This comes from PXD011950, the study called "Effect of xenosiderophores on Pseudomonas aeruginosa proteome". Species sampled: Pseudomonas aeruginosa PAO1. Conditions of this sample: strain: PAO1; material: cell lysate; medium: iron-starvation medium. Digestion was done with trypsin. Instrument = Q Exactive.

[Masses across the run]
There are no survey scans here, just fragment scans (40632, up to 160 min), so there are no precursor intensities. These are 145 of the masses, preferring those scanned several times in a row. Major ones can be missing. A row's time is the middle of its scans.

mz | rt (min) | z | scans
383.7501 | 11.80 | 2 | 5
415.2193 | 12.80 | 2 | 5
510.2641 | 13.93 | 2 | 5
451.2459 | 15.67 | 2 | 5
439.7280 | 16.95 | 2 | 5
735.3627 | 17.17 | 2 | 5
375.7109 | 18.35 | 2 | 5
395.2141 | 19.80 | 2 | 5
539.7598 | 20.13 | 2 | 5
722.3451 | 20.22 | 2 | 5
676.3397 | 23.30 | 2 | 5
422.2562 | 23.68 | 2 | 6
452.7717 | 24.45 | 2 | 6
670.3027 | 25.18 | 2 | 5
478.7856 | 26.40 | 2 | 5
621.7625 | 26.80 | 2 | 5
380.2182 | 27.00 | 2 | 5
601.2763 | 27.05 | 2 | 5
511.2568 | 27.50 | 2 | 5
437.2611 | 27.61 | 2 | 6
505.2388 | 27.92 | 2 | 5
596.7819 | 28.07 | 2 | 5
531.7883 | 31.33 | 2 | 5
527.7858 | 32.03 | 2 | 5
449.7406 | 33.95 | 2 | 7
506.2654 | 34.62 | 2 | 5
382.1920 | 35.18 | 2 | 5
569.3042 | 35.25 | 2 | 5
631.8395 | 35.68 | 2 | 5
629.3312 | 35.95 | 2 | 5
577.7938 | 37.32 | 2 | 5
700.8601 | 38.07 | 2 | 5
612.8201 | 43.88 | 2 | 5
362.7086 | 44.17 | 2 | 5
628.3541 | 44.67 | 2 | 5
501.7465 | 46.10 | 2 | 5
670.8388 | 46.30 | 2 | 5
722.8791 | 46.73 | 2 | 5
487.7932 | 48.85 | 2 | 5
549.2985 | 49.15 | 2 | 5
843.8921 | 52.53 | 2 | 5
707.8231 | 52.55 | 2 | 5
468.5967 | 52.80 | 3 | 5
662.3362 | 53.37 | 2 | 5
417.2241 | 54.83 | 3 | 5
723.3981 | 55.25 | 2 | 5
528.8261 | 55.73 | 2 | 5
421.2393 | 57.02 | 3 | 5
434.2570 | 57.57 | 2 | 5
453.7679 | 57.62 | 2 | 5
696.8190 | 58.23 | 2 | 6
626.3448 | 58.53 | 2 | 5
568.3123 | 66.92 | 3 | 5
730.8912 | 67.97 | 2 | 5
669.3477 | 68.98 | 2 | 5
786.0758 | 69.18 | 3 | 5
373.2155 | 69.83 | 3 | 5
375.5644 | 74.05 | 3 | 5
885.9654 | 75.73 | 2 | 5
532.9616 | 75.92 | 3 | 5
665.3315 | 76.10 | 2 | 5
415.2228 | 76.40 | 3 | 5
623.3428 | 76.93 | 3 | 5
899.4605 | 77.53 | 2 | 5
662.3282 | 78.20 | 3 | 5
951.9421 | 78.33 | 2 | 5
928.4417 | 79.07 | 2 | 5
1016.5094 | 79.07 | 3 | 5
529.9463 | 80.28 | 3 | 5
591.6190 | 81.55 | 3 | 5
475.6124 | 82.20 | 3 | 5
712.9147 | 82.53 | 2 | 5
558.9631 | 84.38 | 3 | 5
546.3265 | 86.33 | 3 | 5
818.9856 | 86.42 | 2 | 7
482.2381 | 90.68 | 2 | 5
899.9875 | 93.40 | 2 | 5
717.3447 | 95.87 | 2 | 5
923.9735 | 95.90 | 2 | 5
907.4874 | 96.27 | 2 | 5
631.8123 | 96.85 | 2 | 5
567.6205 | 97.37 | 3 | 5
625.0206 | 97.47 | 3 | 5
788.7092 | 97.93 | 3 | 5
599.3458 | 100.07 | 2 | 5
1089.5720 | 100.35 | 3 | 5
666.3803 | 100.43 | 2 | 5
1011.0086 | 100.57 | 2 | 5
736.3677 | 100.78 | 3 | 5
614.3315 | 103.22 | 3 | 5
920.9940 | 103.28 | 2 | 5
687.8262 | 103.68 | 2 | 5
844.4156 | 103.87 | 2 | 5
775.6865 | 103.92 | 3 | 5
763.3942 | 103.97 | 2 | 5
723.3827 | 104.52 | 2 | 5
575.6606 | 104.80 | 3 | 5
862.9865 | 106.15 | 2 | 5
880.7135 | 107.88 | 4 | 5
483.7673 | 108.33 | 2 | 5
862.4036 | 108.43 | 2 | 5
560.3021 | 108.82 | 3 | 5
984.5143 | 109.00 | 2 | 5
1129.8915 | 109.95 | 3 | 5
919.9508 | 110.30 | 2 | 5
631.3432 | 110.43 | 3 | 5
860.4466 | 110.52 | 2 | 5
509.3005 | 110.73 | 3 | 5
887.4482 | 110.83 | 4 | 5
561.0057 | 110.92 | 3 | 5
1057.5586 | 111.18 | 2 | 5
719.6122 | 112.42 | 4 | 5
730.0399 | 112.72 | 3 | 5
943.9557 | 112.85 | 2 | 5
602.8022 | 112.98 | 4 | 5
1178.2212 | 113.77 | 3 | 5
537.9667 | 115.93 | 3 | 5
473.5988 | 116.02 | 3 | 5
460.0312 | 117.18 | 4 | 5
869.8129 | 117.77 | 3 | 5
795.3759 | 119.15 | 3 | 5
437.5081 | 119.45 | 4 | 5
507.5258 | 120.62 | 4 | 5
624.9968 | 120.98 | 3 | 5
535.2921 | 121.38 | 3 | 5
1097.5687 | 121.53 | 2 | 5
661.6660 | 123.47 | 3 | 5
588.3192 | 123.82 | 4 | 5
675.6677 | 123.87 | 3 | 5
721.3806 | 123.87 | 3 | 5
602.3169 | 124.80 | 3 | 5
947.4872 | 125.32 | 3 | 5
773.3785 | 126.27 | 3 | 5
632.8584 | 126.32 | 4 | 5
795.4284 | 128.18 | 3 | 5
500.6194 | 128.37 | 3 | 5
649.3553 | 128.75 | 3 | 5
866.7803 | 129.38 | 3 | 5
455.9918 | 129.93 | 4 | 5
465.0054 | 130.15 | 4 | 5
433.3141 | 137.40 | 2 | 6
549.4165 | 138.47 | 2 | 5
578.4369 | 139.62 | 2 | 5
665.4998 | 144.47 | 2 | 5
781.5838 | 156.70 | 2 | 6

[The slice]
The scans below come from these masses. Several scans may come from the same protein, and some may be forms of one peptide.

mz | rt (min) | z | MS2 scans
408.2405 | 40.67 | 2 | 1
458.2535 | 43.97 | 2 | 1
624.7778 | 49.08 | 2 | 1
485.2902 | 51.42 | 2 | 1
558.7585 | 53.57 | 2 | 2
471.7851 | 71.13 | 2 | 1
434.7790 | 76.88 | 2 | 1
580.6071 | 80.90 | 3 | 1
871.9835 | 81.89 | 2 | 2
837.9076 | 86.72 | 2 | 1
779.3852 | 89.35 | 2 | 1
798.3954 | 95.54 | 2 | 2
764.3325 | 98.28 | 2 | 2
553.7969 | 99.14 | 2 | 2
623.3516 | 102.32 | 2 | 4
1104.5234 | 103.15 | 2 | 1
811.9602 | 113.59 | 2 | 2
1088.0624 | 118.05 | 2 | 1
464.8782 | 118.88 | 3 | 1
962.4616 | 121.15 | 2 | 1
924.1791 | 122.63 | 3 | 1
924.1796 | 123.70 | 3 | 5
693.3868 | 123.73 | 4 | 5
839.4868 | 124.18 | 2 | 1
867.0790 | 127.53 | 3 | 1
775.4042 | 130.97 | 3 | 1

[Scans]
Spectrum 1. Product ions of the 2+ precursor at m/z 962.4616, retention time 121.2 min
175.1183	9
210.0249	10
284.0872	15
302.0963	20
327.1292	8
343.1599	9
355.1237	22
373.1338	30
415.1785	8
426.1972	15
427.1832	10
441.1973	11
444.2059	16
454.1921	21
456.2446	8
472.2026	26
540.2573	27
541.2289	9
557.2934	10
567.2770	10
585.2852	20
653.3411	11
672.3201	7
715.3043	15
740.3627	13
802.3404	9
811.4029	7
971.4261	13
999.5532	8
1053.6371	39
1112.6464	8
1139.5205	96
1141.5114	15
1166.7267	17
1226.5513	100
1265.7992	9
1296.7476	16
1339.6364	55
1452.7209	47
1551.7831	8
Putative peptide: EGDAVLLSPAC[+57.0215]ASLDMFK [0.99]
Ions assigned: 740.3627 (y_6) | 811.4029 (y_7) | 971.4261 (y_8) | 1139.5205 (y_10) | 1226.5513 (y_11) | 1339.6364 (y_12) | 1452.7209 (y_13) | 1551.7831 (y_14) | 302.0963 (b_3) | 373.1338 (b_4) | 472.2026 (b_5) | 585.2852 (b_6) | 284.0872 (b_3-H2O) | 355.1237 (b_4-H2O) | 454.1921 (b_5-H2O) | 567.2770 (b_6-H2O) | 444.2059 (a_5) | 557.2934 (a_6) | 343.1599 (internal-GDAV)

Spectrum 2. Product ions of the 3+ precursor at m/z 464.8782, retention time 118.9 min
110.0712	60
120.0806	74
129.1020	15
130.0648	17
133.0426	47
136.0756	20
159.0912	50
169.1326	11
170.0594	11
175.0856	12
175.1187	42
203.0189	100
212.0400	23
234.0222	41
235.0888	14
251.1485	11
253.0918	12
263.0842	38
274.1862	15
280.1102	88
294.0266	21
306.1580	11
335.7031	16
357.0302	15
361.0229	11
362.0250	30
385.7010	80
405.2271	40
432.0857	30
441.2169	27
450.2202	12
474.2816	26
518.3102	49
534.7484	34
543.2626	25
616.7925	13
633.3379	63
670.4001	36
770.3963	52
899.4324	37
Putative peptide: C[+57.0215]FWEHDLMVR [0.99]
Ions assigned: 175.1187 (y_1) | 274.1862 (y_2) | 405.2271 (y_3) | 518.3102 (y_4) | 633.3379 (y_5) | 770.3963 (y_6) | 385.7010 (y_6^2+) | 899.4324 (y_7) | 450.2202 (y_7^2+) | 543.2626 (y_8^2+) | 616.7925 (y_9^2+) | 251.1485 (y_4-NH3^2+) | 441.2169 (y_7-H2O^2+) | 534.7484 (y_8-NH3^2+) | 133.0426 (a_1) | 280.1102 (a_2) | 253.0918 (internal-HD) | 110.0712 (Imm-H) | 120.0806 (Imm-F) | 159.0912 (Imm-W)

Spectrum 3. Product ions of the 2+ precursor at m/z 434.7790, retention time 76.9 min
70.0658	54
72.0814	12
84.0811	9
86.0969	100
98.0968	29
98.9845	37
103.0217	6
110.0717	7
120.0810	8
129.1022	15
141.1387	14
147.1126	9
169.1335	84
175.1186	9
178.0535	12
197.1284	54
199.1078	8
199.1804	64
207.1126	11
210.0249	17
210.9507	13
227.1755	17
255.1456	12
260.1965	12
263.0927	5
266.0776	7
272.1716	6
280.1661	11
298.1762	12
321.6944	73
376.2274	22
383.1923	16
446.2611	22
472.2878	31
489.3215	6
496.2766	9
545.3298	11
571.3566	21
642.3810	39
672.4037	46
Putative peptide: LLPVGELK [0.98]
Ions assigned: 147.1126 (y_1) | 260.1965 (y_2) | 446.2611 (y_4) | 545.3298 (y_5) | 642.3810 (y_6) | 321.6944 (y_6^2+) | 227.1755 (b_2) | 129.1022 (y_1-H2O) | 199.1804 (a_2) | 169.1335 (internal-PV-CO) | 197.1284 (internal-PV) | 383.1923 (internal-PVGE) | 496.2766 (internal-PVGEL) | 70.0658 (Imm-P) | 72.0814 (Imm-V) | 84.0811 (Imm-K-NH3) | 86.0969 (Imm-L/I)

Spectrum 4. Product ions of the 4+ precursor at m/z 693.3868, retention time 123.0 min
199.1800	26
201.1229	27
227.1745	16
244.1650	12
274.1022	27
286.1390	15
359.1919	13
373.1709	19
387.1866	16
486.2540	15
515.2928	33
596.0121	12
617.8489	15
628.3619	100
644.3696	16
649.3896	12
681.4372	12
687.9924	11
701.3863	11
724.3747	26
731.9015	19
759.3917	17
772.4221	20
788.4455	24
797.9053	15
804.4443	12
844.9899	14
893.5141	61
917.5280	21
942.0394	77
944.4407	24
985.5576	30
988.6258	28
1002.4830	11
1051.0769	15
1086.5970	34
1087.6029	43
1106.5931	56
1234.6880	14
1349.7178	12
Putative peptide: VTGDIIAMSPPLIIDKPHIDQIVER [0.99]
Ions assigned: 644.3696 (y_5) | 759.3917 (y_6) | 1106.5931 (y_9) | 1234.6880 (y_10) | 617.8489 (y_10^2+) | 1349.7178 (y_11) | 731.9015 (y_12^2+) | 788.4455 (y_13^2+) | 844.9899 (y_14^2+) | 893.5141 (y_15^2+) | 596.0121 (y_15^3+) | 942.0394 (y_16^2+) | 628.3619 (y_16^3+) | 985.5576 (y_17^2+) | 1051.0769 (y_18^2+) | 1086.5970 (y_19^2+) | 201.1229 (b_2) | 373.1709 (b_4) | 486.2540 (b_5) | 199.1800 (internal-II-CO) | 227.1745 (internal-II) | 274.1022 (internal-TGD) | 286.1390 (internal-GDI) | 387.1866 (internal-TGDI) | 649.3896 (internal-PPLIID)

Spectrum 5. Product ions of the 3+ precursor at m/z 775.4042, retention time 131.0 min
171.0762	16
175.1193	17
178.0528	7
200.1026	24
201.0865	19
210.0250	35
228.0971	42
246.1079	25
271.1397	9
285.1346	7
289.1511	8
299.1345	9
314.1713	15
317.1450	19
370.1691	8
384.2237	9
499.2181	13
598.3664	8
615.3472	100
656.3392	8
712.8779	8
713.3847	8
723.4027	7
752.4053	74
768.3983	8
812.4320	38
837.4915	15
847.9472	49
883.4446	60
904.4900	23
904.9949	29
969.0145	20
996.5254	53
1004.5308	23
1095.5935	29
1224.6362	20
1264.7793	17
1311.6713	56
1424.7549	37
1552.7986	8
Putative peptide: STGAAELAAQLSEVLMHPETLR [0.99]
Ions assigned: 175.1193 (y_1) | 615.3472 (y_5) | 752.4053 (y_6) | 883.4446 (y_7) | 996.5254 (y_8) | 1095.5935 (y_9) | 1224.6362 (y_10) | 1311.6713 (y_11) | 656.3392 (y_11^2+) | 1424.7549 (y_12) | 712.8779 (y_12^2+) | 1552.7986 (y_13) | 812.4320 (y_14^2+) | 847.9472 (y_15^2+) | 904.4900 (y_16^2+) | 969.0145 (y_17^2+) | 1004.5308 (y_18^2+) | 246.1079 (b_3) | 317.1450 (b_4) | 768.3983 (y_13-NH3^2+) | 171.0762 (b_2-H2O) | 228.0971 (b_3-H2O) | 299.1345 (b_4-H2O) | 370.1691 (b_5-H2O) | 499.2181 (b_6-H2O) | 289.1511 (a_4) | 200.1026 (internal-AQ) | 201.0865 (internal-AE) | 271.1397 (internal-AAQ) | 314.1713 (internal-AEL) | 384.2237 (internal-LAAQ) | 713.3847 (y_12^2+ M+1) | 904.9949 (y_16^2+ M+1)

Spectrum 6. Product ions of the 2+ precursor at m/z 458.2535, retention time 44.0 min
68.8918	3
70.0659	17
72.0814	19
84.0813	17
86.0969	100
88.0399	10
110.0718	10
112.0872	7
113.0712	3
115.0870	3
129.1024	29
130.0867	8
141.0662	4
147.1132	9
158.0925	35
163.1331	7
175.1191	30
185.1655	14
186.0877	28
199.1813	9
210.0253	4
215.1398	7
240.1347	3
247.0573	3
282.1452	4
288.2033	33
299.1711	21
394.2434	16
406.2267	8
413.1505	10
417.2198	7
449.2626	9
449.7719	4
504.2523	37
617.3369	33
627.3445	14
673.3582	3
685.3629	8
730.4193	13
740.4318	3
Putative peptide: NALLSGNAR [0.99]
Ions assigned: 175.1191 (y_1) | 417.2198 (y_4) | 504.2523 (y_5) | 617.3369 (y_6) | 730.4193 (y_7) | 186.0877 (b_2) | 299.1711 (b_3) | 282.1452 (b_3-NH3) | 394.2434 (b_4-H2O) | 158.0925 (a_2) | 86.0969 (Imm-L/I) | 112.0872 (Imm-R-NH3)

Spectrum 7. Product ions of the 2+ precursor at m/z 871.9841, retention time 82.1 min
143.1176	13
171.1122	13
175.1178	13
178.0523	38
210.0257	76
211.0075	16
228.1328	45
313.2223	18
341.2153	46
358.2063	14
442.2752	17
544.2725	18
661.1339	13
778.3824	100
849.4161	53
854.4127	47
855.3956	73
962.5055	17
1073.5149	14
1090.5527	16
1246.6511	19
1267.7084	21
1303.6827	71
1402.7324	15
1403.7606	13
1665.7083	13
Putative peptide: AVGLVGGVQLAPHADGPGK [0.99]
Ions assigned: 358.2063 (y_4) | 544.2725 (y_6) | 778.3824 (y_8) | 849.4161 (y_9) | 962.5055 (y_10) | 1090.5527 (y_11) | 1246.6511 (y_13) | 1303.6827 (y_14) | 1402.7324 (y_15) | 171.1122 (b_2) | 228.1328 (b_3) | 341.2153 (b_4) | 143.1176 (a_2) | 313.2223 (a_4)

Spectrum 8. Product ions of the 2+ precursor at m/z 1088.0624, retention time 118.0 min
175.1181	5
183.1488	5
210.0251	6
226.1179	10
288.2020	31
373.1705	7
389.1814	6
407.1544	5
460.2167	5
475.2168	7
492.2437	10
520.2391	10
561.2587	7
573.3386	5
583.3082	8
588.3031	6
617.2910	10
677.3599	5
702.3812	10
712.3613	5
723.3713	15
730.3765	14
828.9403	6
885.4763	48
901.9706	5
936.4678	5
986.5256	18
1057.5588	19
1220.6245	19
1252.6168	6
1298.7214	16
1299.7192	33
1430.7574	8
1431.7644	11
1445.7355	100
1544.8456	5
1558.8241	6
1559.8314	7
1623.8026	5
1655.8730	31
Putative peptide: LGSDFPLPQYATPGSAGLDLR [0.99]
Ions assigned: 175.1181 (y_1) | 288.2020 (y_2) | 573.3386 (y_5) | 885.4763 (y_9) | 986.5256 (y_10) | 1057.5588 (y_11) | 1220.6245 (y_12) | 1445.7355 (y_14) | 723.3713 (y_14^2+) | 1558.8241 (y_15) | 1655.8730 (y_16) | 901.9706 (y_17^2+) | 373.1705 (b_4) | 520.2391 (b_5) | 617.2910 (b_6) | 730.3765 (b_7) | 712.3613 (b_7-H2O) | 492.2437 (a_5) | 702.3812 (a_7) | 226.1179 (internal-PQ) | 389.1814 (internal-PQY) | 407.1544 (internal-GSDF) | 460.2167 (internal-PQYA) | 1559.8314 (y_15 M+1)

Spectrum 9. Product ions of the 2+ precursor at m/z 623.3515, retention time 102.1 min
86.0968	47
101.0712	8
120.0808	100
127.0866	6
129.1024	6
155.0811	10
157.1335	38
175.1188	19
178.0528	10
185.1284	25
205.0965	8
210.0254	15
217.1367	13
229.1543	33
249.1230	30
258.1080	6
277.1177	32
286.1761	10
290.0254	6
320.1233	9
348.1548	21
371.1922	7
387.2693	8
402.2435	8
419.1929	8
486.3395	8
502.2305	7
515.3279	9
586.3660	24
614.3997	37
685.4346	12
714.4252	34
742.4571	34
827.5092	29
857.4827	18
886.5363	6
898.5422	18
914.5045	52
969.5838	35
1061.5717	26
Putative peptide: ALFGDGAGAVVLR [0.99]
Ions assigned: 175.1188 (y_1) | 387.2693 (y_3) | 486.3395 (y_4) | 614.3997 (y_6) | 685.4346 (y_7) | 742.4571 (y_8) | 857.4827 (y_9) | 914.5045 (y_10) | 1061.5717 (y_11) | 185.1284 (b_2) | 157.1335 (a_2) | 205.0965 (internal-FG) | 320.1233 (internal-FGD) | 86.0968 (Imm-L/I) | 120.0808 (Imm-F)
Another precursor seems to contribute: FEAALQALVQR [z=2] - 277.1177 (b_2) | 348.1548 (b_3) | 402.2435 (y_3) | 419.1929 (b_4) | 515.3279 (y_4) | 586.3660 (y_5) | 714.4252 (y_6) | 827.5092 (y_7) | 898.5422 (y_8) | 969.5838 (y_9)

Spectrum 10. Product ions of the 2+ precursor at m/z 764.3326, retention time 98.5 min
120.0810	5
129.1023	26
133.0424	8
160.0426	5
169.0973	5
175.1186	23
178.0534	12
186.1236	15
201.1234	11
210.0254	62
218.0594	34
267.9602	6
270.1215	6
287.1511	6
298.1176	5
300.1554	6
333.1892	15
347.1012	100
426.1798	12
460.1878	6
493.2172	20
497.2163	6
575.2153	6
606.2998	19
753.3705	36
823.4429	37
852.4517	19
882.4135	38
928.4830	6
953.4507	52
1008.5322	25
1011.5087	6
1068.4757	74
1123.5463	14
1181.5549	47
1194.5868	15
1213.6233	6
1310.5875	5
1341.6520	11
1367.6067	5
Putative peptide: C[+57.0215]GELDAEFLC[+57.0215]SAR [0.99]
Ions assigned: 175.1186 (y_1) | 333.1892 (y_3) | 493.2172 (y_4) | 606.2998 (y_5) | 753.3705 (y_6) | 882.4135 (y_7) | 953.4507 (y_8) | 1068.4757 (y_9) | 1181.5549 (y_10) | 1310.5875 (y_11) | 1367.6067 (y_12) | 218.0594 (b_2) | 347.1012 (b_3) | 460.1878 (b_4) | 575.2153 (b_5) | 133.0424 (a_1) | 300.1554 (internal-GEL) | 120.0810 (Imm-F)
Another precursor seems to contribute: GKFADGQPAYGIFR [z=2] - 186.1236 (b_2) | 823.4429 (y_7) | 1123.5463 (y_10) | 1194.5868 (y_11) | 1341.6520 (y_12)

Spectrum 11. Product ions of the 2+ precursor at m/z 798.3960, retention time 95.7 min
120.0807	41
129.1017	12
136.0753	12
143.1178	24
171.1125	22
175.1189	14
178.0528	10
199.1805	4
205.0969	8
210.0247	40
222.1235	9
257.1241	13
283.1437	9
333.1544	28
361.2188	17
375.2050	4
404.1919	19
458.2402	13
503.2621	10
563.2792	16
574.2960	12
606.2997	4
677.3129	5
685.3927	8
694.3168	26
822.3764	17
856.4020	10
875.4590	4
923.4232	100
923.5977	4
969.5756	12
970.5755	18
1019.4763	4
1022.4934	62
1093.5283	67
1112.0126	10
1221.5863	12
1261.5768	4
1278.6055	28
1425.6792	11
Putative peptide: AVFGQAVTQMSDSVR [0.99]
Ions assigned: 175.1189 (y_1) | 361.2188 (y_3) | 563.2792 (y_5) | 694.3168 (y_6) | 822.3764 (y_7) | 923.4232 (y_8) | 1022.4934 (y_9) | 1093.5283 (y_10) | 1221.5863 (y_11) | 1278.6055 (y_12) | 1425.6792 (y_13) | 171.1125 (b_2) | 375.2050 (b_4) | 503.2621 (b_5) | 574.2960 (b_6) | 1261.5768 (y_12-NH3) | 143.1178 (a_2) | 205.0969 (internal-FG) | 257.1241 (internal-GQA) | 333.1544 (internal-FGQ) | 404.1919 (internal-FGQA) | 120.0807 (Imm-F)

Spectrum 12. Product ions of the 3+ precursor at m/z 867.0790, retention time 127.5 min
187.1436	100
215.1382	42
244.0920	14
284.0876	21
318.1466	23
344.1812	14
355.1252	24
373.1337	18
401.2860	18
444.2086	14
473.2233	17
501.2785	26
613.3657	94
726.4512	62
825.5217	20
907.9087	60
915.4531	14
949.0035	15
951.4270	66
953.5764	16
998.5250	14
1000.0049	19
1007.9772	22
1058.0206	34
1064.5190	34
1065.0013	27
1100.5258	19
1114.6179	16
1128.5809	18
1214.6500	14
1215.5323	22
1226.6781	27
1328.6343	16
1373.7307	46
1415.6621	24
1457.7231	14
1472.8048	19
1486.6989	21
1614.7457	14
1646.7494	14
Against scan 1, this peptide measures about 675.31 Da heavier. Recurring here: scan 1's b_4. Shifted by that mass: that scan's y_6 to 1415.6621 (y_11 here), y_7 to 1486.6989 (y_12 here), y_8 to 1646.7494 (y_13 here).
Putative peptide: EGDAVLLSPAC[+57.0215]ASLDMFKNFEER [0.99]
Ions assigned: 1100.5258 (y_8) | 1215.5323 (y_9) | 1328.6343 (y_10) | 1415.6621 (y_11) | 1486.6989 (y_12) | 1646.7494 (y_13) | 907.9087 (y_15^2+) | 951.4270 (y_16^2+) | 1007.9772 (y_17^2+) | 1064.5190 (y_18^2+) | 373.1337 (b_4) | 284.0876 (b_3-H2O) | 355.1252 (b_4-H2O) | 244.0920 (internal-GDA)
Another precursor seems to contribute: TLEEMVTANHVFSADQVLPDLLR [z=3] - 215.1382 (b_2) | 344.1812 (b_3) | 401.2860 (y_3) | 473.2233 (b_4) | 613.3657 (y_5) | 726.4512 (y_6) | 825.5217 (y_7) | 953.5764 (y_8) | 1226.6781 (y_11) | 1472.8048 (y_13)

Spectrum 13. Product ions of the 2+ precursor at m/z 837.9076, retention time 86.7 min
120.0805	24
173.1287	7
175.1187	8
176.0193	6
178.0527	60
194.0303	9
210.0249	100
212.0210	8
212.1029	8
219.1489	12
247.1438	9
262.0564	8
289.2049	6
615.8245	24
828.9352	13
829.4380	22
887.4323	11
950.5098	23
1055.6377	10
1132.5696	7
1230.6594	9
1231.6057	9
Putative peptide: unidentified

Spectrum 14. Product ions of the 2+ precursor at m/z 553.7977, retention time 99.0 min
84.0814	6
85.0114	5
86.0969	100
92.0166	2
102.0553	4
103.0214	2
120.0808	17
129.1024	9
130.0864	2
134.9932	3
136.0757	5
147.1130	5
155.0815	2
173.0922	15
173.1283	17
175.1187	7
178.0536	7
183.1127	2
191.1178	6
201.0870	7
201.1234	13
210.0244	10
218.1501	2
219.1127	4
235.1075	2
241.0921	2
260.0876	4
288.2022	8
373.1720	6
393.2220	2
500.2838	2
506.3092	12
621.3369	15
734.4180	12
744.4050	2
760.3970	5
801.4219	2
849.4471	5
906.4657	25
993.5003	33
Putative peptide: ISGDIDLFAR [0.99]
Ions assigned: 175.1187 (y_1) | 393.2220 (y_3) | 506.3092 (y_4) | 621.3369 (y_5) | 734.4180 (y_6) | 849.4471 (y_7) | 906.4657 (y_8) | 993.5003 (y_9) | 201.1234 (b_2) | 373.1720 (b_4) | 183.1127 (b_2-H2O) | 173.1283 (a_2) | 191.1178 (internal-FA-CO) | 219.1127 (internal-FA) | 260.0876 (internal-SGD) | 86.0969 (Imm-L/I) | 120.0808 (Imm-F)

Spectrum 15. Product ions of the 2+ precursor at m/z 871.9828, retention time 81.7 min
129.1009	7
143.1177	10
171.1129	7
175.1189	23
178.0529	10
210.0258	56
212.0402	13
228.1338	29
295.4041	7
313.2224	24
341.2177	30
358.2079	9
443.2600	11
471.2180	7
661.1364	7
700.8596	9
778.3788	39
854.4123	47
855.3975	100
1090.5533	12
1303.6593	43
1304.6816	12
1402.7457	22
The same precursor as scan 7 and at about the same time. The peaks in common include scan 7's b_2, b_3, b_4, y_4, y_8, y_11, y_14 and y_15.
Putative peptide: AVGLVGGVQLAPHADGPGK [0.90]
Ions assigned: 358.2079 (y_4) | 778.3788 (y_8) | 1090.5533 (y_11) | 1303.6593 (y_14) | 1402.7457 (y_15) | 171.1129 (b_2) | 228.1338 (b_3) | 341.2177 (b_4) | 129.1009 (y_1-H2O) | 143.1177 (a_2) | 313.2224 (a_4)

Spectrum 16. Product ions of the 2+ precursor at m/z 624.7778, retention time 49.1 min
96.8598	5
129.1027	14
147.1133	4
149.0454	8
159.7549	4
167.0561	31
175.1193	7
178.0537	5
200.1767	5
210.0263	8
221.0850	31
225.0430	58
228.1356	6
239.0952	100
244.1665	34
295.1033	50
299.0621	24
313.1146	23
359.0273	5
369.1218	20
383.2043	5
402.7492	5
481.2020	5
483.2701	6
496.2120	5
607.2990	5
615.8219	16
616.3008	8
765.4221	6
Putative peptide: no confident match

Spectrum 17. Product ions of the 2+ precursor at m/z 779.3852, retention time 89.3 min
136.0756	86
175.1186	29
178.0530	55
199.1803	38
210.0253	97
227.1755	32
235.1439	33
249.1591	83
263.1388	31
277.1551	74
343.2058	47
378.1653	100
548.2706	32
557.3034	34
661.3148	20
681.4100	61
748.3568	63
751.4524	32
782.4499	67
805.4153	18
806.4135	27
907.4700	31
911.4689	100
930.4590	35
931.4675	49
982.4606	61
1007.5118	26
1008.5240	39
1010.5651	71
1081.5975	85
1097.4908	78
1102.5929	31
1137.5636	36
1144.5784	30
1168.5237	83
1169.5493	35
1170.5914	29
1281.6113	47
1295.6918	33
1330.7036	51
Putative peptide: YLLADAYSATGEQR [0.90]
Ions assigned: 175.1186 (y_1) | 748.3568 (y_7) | 982.4606 (y_9) | 1097.4908 (y_10) | 1168.5237 (y_11) | 1281.6113 (y_12) | 277.1551 (b_2) | 249.1591 (a_2) | 136.0756 (Imm-Y)
Another precursor seems to contribute: VYDVAVETPLQPAR [z=2] - 263.1388 (b_2) | 378.1653 (b_3) | 548.2706 (b_5) | 782.4499 (y_7) | 1010.5651 (y_9) | 1081.5975 (y_10) | 1295.6918 (y_12)

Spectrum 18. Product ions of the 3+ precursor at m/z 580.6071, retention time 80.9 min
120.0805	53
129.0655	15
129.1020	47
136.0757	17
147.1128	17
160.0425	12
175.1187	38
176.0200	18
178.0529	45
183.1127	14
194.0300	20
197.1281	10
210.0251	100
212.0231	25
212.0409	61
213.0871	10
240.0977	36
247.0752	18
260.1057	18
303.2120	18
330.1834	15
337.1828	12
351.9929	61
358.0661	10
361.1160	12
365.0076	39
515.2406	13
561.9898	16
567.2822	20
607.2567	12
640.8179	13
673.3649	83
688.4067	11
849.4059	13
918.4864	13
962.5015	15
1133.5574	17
Putative peptide: VC[+57.0215]EAFPDTFPASDKR [0.90]
Ions assigned: 175.1187 (y_1) | 303.2120 (y_2) | 673.3649 (y_6) | 337.1828 (y_6^2+) | 1133.5574 (y_10) | 567.2822 (y_10^2+) | 640.8179 (y_11^2+) | 260.1057 (b_2) | 607.2567 (b_5) | 361.1160 (internal-C[+57.0215]EA) | 120.0805 (Imm-F)

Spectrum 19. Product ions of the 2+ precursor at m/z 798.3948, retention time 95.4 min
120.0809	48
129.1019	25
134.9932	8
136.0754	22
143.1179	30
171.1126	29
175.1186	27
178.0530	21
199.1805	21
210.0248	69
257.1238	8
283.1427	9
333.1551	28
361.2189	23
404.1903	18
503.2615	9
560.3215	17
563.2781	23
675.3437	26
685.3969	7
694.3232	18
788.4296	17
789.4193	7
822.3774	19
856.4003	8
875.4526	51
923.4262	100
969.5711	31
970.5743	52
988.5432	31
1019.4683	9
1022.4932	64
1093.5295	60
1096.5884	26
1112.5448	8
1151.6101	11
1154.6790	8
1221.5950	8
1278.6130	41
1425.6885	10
Same precursor as scan 11 and at about the same time. Recurring here: scan 11's y_6, y_7, y_8, y_9, y_10, y_11, y_12 and y_13.
Putative peptide: AVFGQAVTQMSDSVR [0.99]
Ions assigned: 175.1186 (y_1) | 361.2189 (y_3) | 563.2781 (y_5) | 694.3232 (y_6) | 822.3774 (y_7) | 923.4262 (y_8) | 1022.4932 (y_9) | 1093.5295 (y_10) | 1221.5950 (y_11) | 1278.6130 (y_12) | 1425.6885 (y_13) | 171.1126 (b_2) | 503.2615 (b_5) | 143.1179 (a_2) | 257.1238 (internal-GQA) | 333.1551 (internal-FGQ) | 404.1903 (internal-FGQA) | 120.0809 (Imm-F)

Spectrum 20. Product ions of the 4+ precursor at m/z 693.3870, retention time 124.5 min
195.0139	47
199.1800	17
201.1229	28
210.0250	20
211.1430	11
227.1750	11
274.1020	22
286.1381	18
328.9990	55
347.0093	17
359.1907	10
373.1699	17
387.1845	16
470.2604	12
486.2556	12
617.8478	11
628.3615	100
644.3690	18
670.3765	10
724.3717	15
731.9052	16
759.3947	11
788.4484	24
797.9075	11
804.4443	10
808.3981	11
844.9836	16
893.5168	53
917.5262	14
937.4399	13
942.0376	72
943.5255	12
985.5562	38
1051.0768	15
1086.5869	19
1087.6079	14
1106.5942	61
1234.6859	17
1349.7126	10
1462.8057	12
The same precursor as scan 4. Recurring here: that scan's y_13^2+, y_14^2+, y_15^2+, y_16^2+, y_16^3+, y_17^2+, y_18^2+ and y_19^2+.
Putative peptide: VTGDIIAMSPPLIIDKPHIDQIVER [0.99]
Ions assigned: 644.3690 (y_5) | 759.3947 (y_6) | 1106.5942 (y_9) | 1234.6859 (y_10) | 617.8478 (y_10^2+) | 1349.7126 (y_11) | 1462.8057 (y_12) | 731.9052 (y_12^2+) | 788.4484 (y_13^2+) | 844.9836 (y_14^2+) | 893.5168 (y_15^2+) | 942.0376 (y_16^2+) | 628.3615 (y_16^3+) | 985.5562 (y_17^2+) | 1051.0768 (y_18^2+) | 1086.5869 (y_19^2+) | 201.1229 (b_2) | 373.1699 (b_4) | 486.2556 (b_5) | 670.3765 (b_7) | 199.1800 (internal-II-CO) | 211.1430 (internal-PL) | 227.1750 (internal-II) | 274.1020 (internal-TGD) | 286.1381 (internal-GDI) | 387.1845 (internal-TGDI) | 470.2604 (internal-IDQI)

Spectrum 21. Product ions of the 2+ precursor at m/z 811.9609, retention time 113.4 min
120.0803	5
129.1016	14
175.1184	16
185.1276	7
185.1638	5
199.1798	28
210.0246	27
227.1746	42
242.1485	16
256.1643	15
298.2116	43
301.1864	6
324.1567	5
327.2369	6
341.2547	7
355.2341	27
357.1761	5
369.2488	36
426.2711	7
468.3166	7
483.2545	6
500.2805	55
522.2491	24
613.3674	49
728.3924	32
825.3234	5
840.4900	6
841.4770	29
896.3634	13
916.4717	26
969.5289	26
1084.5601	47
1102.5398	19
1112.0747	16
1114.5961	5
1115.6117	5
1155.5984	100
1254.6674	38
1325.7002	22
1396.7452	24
Putative peptide: ILAAVADQLDLPVER [0.99]
Ions assigned: 175.1184 (y_1) | 500.2805 (y_4) | 613.3674 (y_5) | 728.3924 (y_6) | 841.4770 (y_7) | 969.5289 (y_8) | 1084.5601 (y_9) | 1155.5984 (y_10) | 1254.6674 (y_11) | 1325.7002 (y_12) | 1396.7452 (y_13) | 227.1746 (b_2) | 298.2116 (b_3) | 369.2488 (b_4) | 468.3166 (b_5) | 483.2545 (y_4-NH3) | 199.1798 (a_2) | 341.2547 (a_4) | 185.1276 (internal-LA) | 242.1485 (internal-QL) | 256.1643 (internal-LAA) | 355.2341 (internal-LAAV) | 357.1761 (internal-DQL)

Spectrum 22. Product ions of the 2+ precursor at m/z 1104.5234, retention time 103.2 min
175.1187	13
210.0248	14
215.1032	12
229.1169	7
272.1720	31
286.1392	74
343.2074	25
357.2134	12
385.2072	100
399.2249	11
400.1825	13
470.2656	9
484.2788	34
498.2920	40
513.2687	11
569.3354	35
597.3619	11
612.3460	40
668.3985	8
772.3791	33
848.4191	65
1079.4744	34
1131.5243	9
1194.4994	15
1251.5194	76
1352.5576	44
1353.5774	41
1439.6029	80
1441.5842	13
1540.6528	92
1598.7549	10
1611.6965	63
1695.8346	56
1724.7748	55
Putative peptide: VDAVVLATSTGDFC[+57.0215]C[+57.0215]PATAPR [0.99]
Ions assigned: 175.1187 (y_1) | 272.1720 (y_2) | 343.2074 (y_3) | 612.3460 (y_6) | 772.3791 (y_7) | 1079.4744 (y_9) | 1194.4994 (y_10) | 1251.5194 (y_11) | 1352.5576 (y_12) | 1439.6029 (y_13) | 1540.6528 (y_14) | 1611.6965 (y_15) | 1724.7748 (y_16) | 215.1032 (b_2) | 286.1392 (b_3) | 385.2072 (b_4) | 484.2788 (b_5) | 597.3619 (b_6) | 668.3985 (b_7) | 357.2134 (a_4)

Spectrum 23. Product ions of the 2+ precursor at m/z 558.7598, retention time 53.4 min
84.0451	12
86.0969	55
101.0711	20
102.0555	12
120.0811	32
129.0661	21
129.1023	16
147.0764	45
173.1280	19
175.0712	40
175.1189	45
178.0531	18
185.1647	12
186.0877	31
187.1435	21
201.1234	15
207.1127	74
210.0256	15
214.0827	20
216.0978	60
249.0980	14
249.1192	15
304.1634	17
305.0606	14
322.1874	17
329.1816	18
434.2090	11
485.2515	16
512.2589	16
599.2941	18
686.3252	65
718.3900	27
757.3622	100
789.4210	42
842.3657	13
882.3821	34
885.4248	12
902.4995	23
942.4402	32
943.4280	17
Putative peptide: SSGQASNYFR [0.99]
Ions assigned: 175.1189 (y_1) | 322.1874 (y_2) | 485.2515 (y_3) | 599.2941 (y_4) | 686.3252 (y_5) | 757.3622 (y_6) | 885.4248 (y_7) | 942.4402 (y_8) | 175.0712 (b_2) | 434.2090 (y_7-H2O^2+) | 214.0827 (b_3-H2O) | 147.0764 (a_2) | 186.0877 (internal-GQ) | 84.0451 (Imm-Q-NH3) | 101.0711 (Imm-Q) | 120.0811 (Imm-F)

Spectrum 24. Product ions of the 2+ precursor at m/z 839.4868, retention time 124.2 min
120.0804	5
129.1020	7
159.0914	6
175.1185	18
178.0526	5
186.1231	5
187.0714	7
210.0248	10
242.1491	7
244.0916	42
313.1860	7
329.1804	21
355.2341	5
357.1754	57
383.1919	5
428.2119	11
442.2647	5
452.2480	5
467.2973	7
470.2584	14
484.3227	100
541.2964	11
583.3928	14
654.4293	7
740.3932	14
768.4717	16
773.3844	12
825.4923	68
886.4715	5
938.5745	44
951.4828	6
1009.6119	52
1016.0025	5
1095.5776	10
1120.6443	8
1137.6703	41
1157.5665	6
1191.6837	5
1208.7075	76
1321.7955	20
Putative peptide: DAGLIAQALGNAVPLVR [0.99]
Ions assigned: 175.1185 (y_1) | 484.3227 (y_4) | 583.3928 (y_5) | 654.4293 (y_6) | 768.4717 (y_7) | 825.4923 (y_8) | 938.5745 (y_9) | 1009.6119 (y_10) | 1137.6703 (y_11) | 1208.7075 (y_12) | 1321.7955 (y_13) | 187.0714 (b_2) | 244.0916 (b_3) | 357.1754 (b_4) | 470.2584 (b_5) | 541.2964 (b_6) | 740.3932 (b_8) | 1095.5776 (b_12) | 467.2973 (y_4-NH3) | 1120.6443 (y_11-NH3) | 1191.6837 (y_12-NH3) | 452.2480 (b_5-H2O) | 329.1804 (a_4) | 442.2647 (a_5) | 242.1491 (internal-AGL) | 313.1860 (internal-IAQ) | 355.2341 (internal-AGLI)

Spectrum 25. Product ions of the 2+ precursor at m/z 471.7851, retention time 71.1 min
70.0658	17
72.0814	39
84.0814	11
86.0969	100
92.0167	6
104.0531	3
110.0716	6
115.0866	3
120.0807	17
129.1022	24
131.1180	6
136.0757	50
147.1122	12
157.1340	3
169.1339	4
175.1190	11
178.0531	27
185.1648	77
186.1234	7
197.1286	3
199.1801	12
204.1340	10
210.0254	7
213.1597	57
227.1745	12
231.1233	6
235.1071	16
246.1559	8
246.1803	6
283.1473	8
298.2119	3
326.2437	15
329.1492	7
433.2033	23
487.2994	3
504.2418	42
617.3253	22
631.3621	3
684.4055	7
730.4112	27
Putative peptide: LVLLAGGDGK [0.99]
Ions assigned: 147.1122 (y_1) | 204.1340 (y_2) | 433.2033 (y_5) | 504.2418 (y_6) | 617.3253 (y_7) | 730.4112 (y_8) | 213.1597 (b_2) | 326.2437 (b_3) | 129.1022 (y_1-H2O) | 186.1234 (y_2-H2O) | 185.1648 (a_2) | 199.1801 (internal-LL-CO) | 227.1745 (internal-LL) | 298.2119 (internal-LLA) | 72.0814 (Imm-V) | 84.0814 (Imm-K-NH3) | 86.0969 (Imm-L/I)

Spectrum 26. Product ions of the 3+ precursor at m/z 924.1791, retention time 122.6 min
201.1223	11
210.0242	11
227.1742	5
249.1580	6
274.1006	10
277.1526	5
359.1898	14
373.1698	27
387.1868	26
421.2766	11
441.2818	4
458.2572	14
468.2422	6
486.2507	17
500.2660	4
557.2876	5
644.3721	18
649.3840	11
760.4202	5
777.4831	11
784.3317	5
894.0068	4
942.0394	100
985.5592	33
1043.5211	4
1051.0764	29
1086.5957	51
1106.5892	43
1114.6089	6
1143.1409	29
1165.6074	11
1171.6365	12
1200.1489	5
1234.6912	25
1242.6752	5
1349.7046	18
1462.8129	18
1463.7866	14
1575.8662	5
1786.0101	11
Same neutral mass as scan 4, at another charge and at about the same time. Recurring here: that scan's y_5, y_9, y_10, y_11, y_16^2+, y_17^2+, y_18^2+ and y_19^2+.
Putative peptide: VTGDIIAMSPPLIIDKPHIDQIVER [0.99]
Ions assigned: 644.3721 (y_5) | 1106.5892 (y_9) | 1234.6912 (y_10) | 1349.7046 (y_11) | 1462.8129 (y_12) | 1575.8662 (y_13) | 1786.0101 (y_15) | 942.0394 (y_16^2+) | 985.5592 (y_17^2+) | 1051.0764 (y_18^2+) | 1086.5957 (y_19^2+) | 1143.1409 (y_20^2+) | 201.1223 (b_2) | 373.1698 (b_4) | 486.2507 (b_5) | 468.2422 (b_5-H2O) | 458.2572 (a_5) | 227.1742 (internal-II) | 274.1006 (internal-TGD) | 387.1868 (internal-TGDI)

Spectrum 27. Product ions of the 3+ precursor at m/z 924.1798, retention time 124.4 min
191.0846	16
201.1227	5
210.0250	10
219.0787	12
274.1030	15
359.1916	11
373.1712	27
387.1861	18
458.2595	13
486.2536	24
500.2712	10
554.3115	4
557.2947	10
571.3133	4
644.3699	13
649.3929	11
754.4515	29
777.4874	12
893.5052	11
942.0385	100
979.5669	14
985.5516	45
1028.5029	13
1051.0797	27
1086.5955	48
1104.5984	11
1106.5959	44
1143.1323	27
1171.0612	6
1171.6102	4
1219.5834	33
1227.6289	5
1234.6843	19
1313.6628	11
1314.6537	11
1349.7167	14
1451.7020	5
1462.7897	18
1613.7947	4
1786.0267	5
Same neutral mass as scan 4, in a different charge state. Recurring here: that scan's y_9, y_10, y_11, y_15^2+, y_16^2+, y_17^2+, y_18^2+ and y_19^2+.
Putative peptide: VTGDIIAMSPPLIIDKPHIDQIVER [0.99]
Ions assigned: 644.3699 (y_5) | 1106.5959 (y_9) | 1234.6843 (y_10) | 1349.7167 (y_11) | 1462.7897 (y_12) | 1786.0267 (y_15) | 893.5052 (y_15^2+) | 942.0385 (y_16^2+) | 985.5516 (y_17^2+) | 1051.0797 (y_18^2+) | 1086.5955 (y_19^2+) | 1143.1323 (y_20^2+) | 201.1227 (b_2) | 373.1712 (b_4) | 486.2536 (b_5) | 458.2595 (a_5) | 191.0846 (internal-MS-CO) | 219.0787 (internal-MS) | 274.1030 (internal-TGD) | 387.1861 (internal-TGDI) | 649.3929 (internal-PPLIID)

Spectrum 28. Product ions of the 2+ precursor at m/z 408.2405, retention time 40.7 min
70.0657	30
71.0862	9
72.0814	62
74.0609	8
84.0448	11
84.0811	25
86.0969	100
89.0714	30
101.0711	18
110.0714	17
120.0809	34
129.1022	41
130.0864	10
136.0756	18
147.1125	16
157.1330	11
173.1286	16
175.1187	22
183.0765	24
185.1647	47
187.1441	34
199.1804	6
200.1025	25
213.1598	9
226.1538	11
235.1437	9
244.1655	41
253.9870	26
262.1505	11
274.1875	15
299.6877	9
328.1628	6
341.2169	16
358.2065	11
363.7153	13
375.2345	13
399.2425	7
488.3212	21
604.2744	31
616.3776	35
Putative peptide: AQQLLSR [0.80]
Ions assigned: 175.1187 (y_1) | 262.1505 (y_2) | 375.2345 (y_3) | 488.3212 (y_4) | 616.3776 (y_5) | 200.1025 (b_2) | 328.1628 (b_3) | 358.2065 (y_3-NH3) | 299.6877 (y_5-H2O^2+) | 363.7153 (y_6-H2O^2+) | 183.0765 (b_2-NH3) | 84.0448 (Imm-Q-NH3) | 86.0969 (Imm-L/I) | 101.0711 (Imm-Q)

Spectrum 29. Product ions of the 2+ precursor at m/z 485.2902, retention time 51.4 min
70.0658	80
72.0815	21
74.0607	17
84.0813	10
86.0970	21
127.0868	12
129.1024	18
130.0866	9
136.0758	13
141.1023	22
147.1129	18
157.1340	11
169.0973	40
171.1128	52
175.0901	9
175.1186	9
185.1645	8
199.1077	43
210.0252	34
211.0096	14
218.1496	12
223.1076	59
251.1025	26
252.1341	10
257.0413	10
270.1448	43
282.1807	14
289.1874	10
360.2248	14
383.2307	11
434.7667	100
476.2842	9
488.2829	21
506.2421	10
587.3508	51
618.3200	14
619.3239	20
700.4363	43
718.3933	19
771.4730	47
Putative peptide: TPALVQAAAK [0.99]
Ions assigned: 147.1129 (y_1) | 218.1496 (y_2) | 289.1874 (y_3) | 360.2248 (y_4) | 488.2829 (y_5) | 587.3508 (y_6) | 700.4363 (y_7) | 771.4730 (y_8) | 434.7667 (y_9^2+) | 199.1077 (b_2) | 270.1448 (b_3) | 383.2307 (b_4) | 129.1024 (y_1-H2O) | 130.0866 (y_1-NH3) | 252.1341 (b_3-H2O) | 74.0607 (a_1) | 171.1128 (a_2) | 476.2842 (prec-H2O^2+) | 141.1023 (internal-PA-CO) | 169.0973 (internal-PA) | 282.1807 (internal-PAL) | 70.0658 (Imm-P) | 72.0815 (Imm-V) | 84.0813 (Imm-K-NH3) | 86.0970 (Imm-L/I)

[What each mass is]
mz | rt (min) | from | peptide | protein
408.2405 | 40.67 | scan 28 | AQQLLSR (uncertain) | -
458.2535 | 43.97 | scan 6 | NALLSGNAR | Probable transmembrane sensor (Q9I647)
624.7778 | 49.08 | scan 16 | unassigned | -
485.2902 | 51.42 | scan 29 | TPALVQAAAK | murD
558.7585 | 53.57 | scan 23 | SSGQASNYFR | fabH
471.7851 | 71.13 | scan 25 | LVLLAGGDGK | murD
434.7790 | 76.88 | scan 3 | LLPVGELK | murD
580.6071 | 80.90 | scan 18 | VC[+57.0215]EAFPDTFPASDKR | murG
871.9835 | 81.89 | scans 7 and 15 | AVGLVGGVQLAPHADGPGK | Probable pyridoxal-dependent aminotransferase (Q9HTP1)
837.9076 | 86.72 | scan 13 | unassigned | -
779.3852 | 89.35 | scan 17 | YLLADAYSATGEQR | Probable transmembrane sensor (Q9I647)
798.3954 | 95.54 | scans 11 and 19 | AVFGQAVTQMSDSVR | fabH
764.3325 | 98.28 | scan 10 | C[+57.0215]GELDAEFLC[+57.0215]SAR | murD
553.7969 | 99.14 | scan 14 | ISGDIDLFAR | murD
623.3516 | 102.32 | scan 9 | ALFGDGAGAVVLR | fabH
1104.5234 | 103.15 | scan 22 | VDAVVLATSTGDFC[+57.0215]C[+57.0215]PATAPR | fabH
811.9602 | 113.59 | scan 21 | ILAAVADQLDLPVER | fabH
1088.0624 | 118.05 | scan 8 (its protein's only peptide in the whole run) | LGSDFPLPQYATPGSAGLDLR | dut (rests on one peptide)
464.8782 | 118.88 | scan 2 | C[+57.0215]FWEHDLMVR | Probable pyridoxal-dependent aminotransferase (Q9HTP1)
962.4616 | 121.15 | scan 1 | EGDAVLLSPAC[+57.0215]ASLDMFK | murD
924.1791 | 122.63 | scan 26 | VTGDIIAMSPPLIIDKPHIDQIVER | Probable pyridoxal-dependent aminotransferase (Q9HTP1)
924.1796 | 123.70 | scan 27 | VTGDIIAMSPPLIIDKPHIDQIVER | Probable pyridoxal-dependent aminotransferase (Q9HTP1)
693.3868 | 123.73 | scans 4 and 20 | VTGDIIAMSPPLIIDKPHIDQIVER | Probable pyridoxal-dependent aminotransferase (Q9HTP1)
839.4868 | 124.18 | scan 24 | DAGLIAQALGNAVPLVR | murD
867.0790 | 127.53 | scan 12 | EGDAVLLSPAC[+57.0215]ASLDMFKNFEER | murD
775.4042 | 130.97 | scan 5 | STGAAELAAQLSEVLMHPETLR | murG

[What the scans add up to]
- Scans 1, 3, 10, 12, 14, 24, 25 and 29: 8 peptides of UDP-N-acetylmuramoylalanine--D-glutamate ligase (murD, Q9HVZ9). These scans cover residues 59-71, 83-92, 96-105, 262-269, 348-357, 381-397 and 414-436 of its 448 residues.
- Scans 2, 4, 7, 15, 20, 26 and 27: 3 peptides of Probable pyridoxal-dependent aminotransferase (PA5313, Q9HTP1). These scans cover residues 374-392 and 401-435 of its 444 residues.
- Scans 5 and 18: 2 peptides of UDP-N-acetylglucosamine--N-acetylmuramyl-(pentapeptide) pyrophosphoryl-undecaprenol N-acetylglucosamine transferase (murG, Q9HW01). These scans cover residues 141-155 and 308-329 of its 357 residues.
- Scans 6 and 17: 2 peptides of Probable transmembrane sensor (PA0471, Q9I647). These scans cover residues 72-80 and 114-127 of its 323 residues.
- Scans 9, 11, 19, 21, 22 and 23: 5 peptides of Beta-ketoacyl-[acyl-carrier-protein] synthase III (fabH, Q9HYR2). These scans cover residues 72-92, 154-166, 202-211, 216-230 and 255-269 of its 330 residues.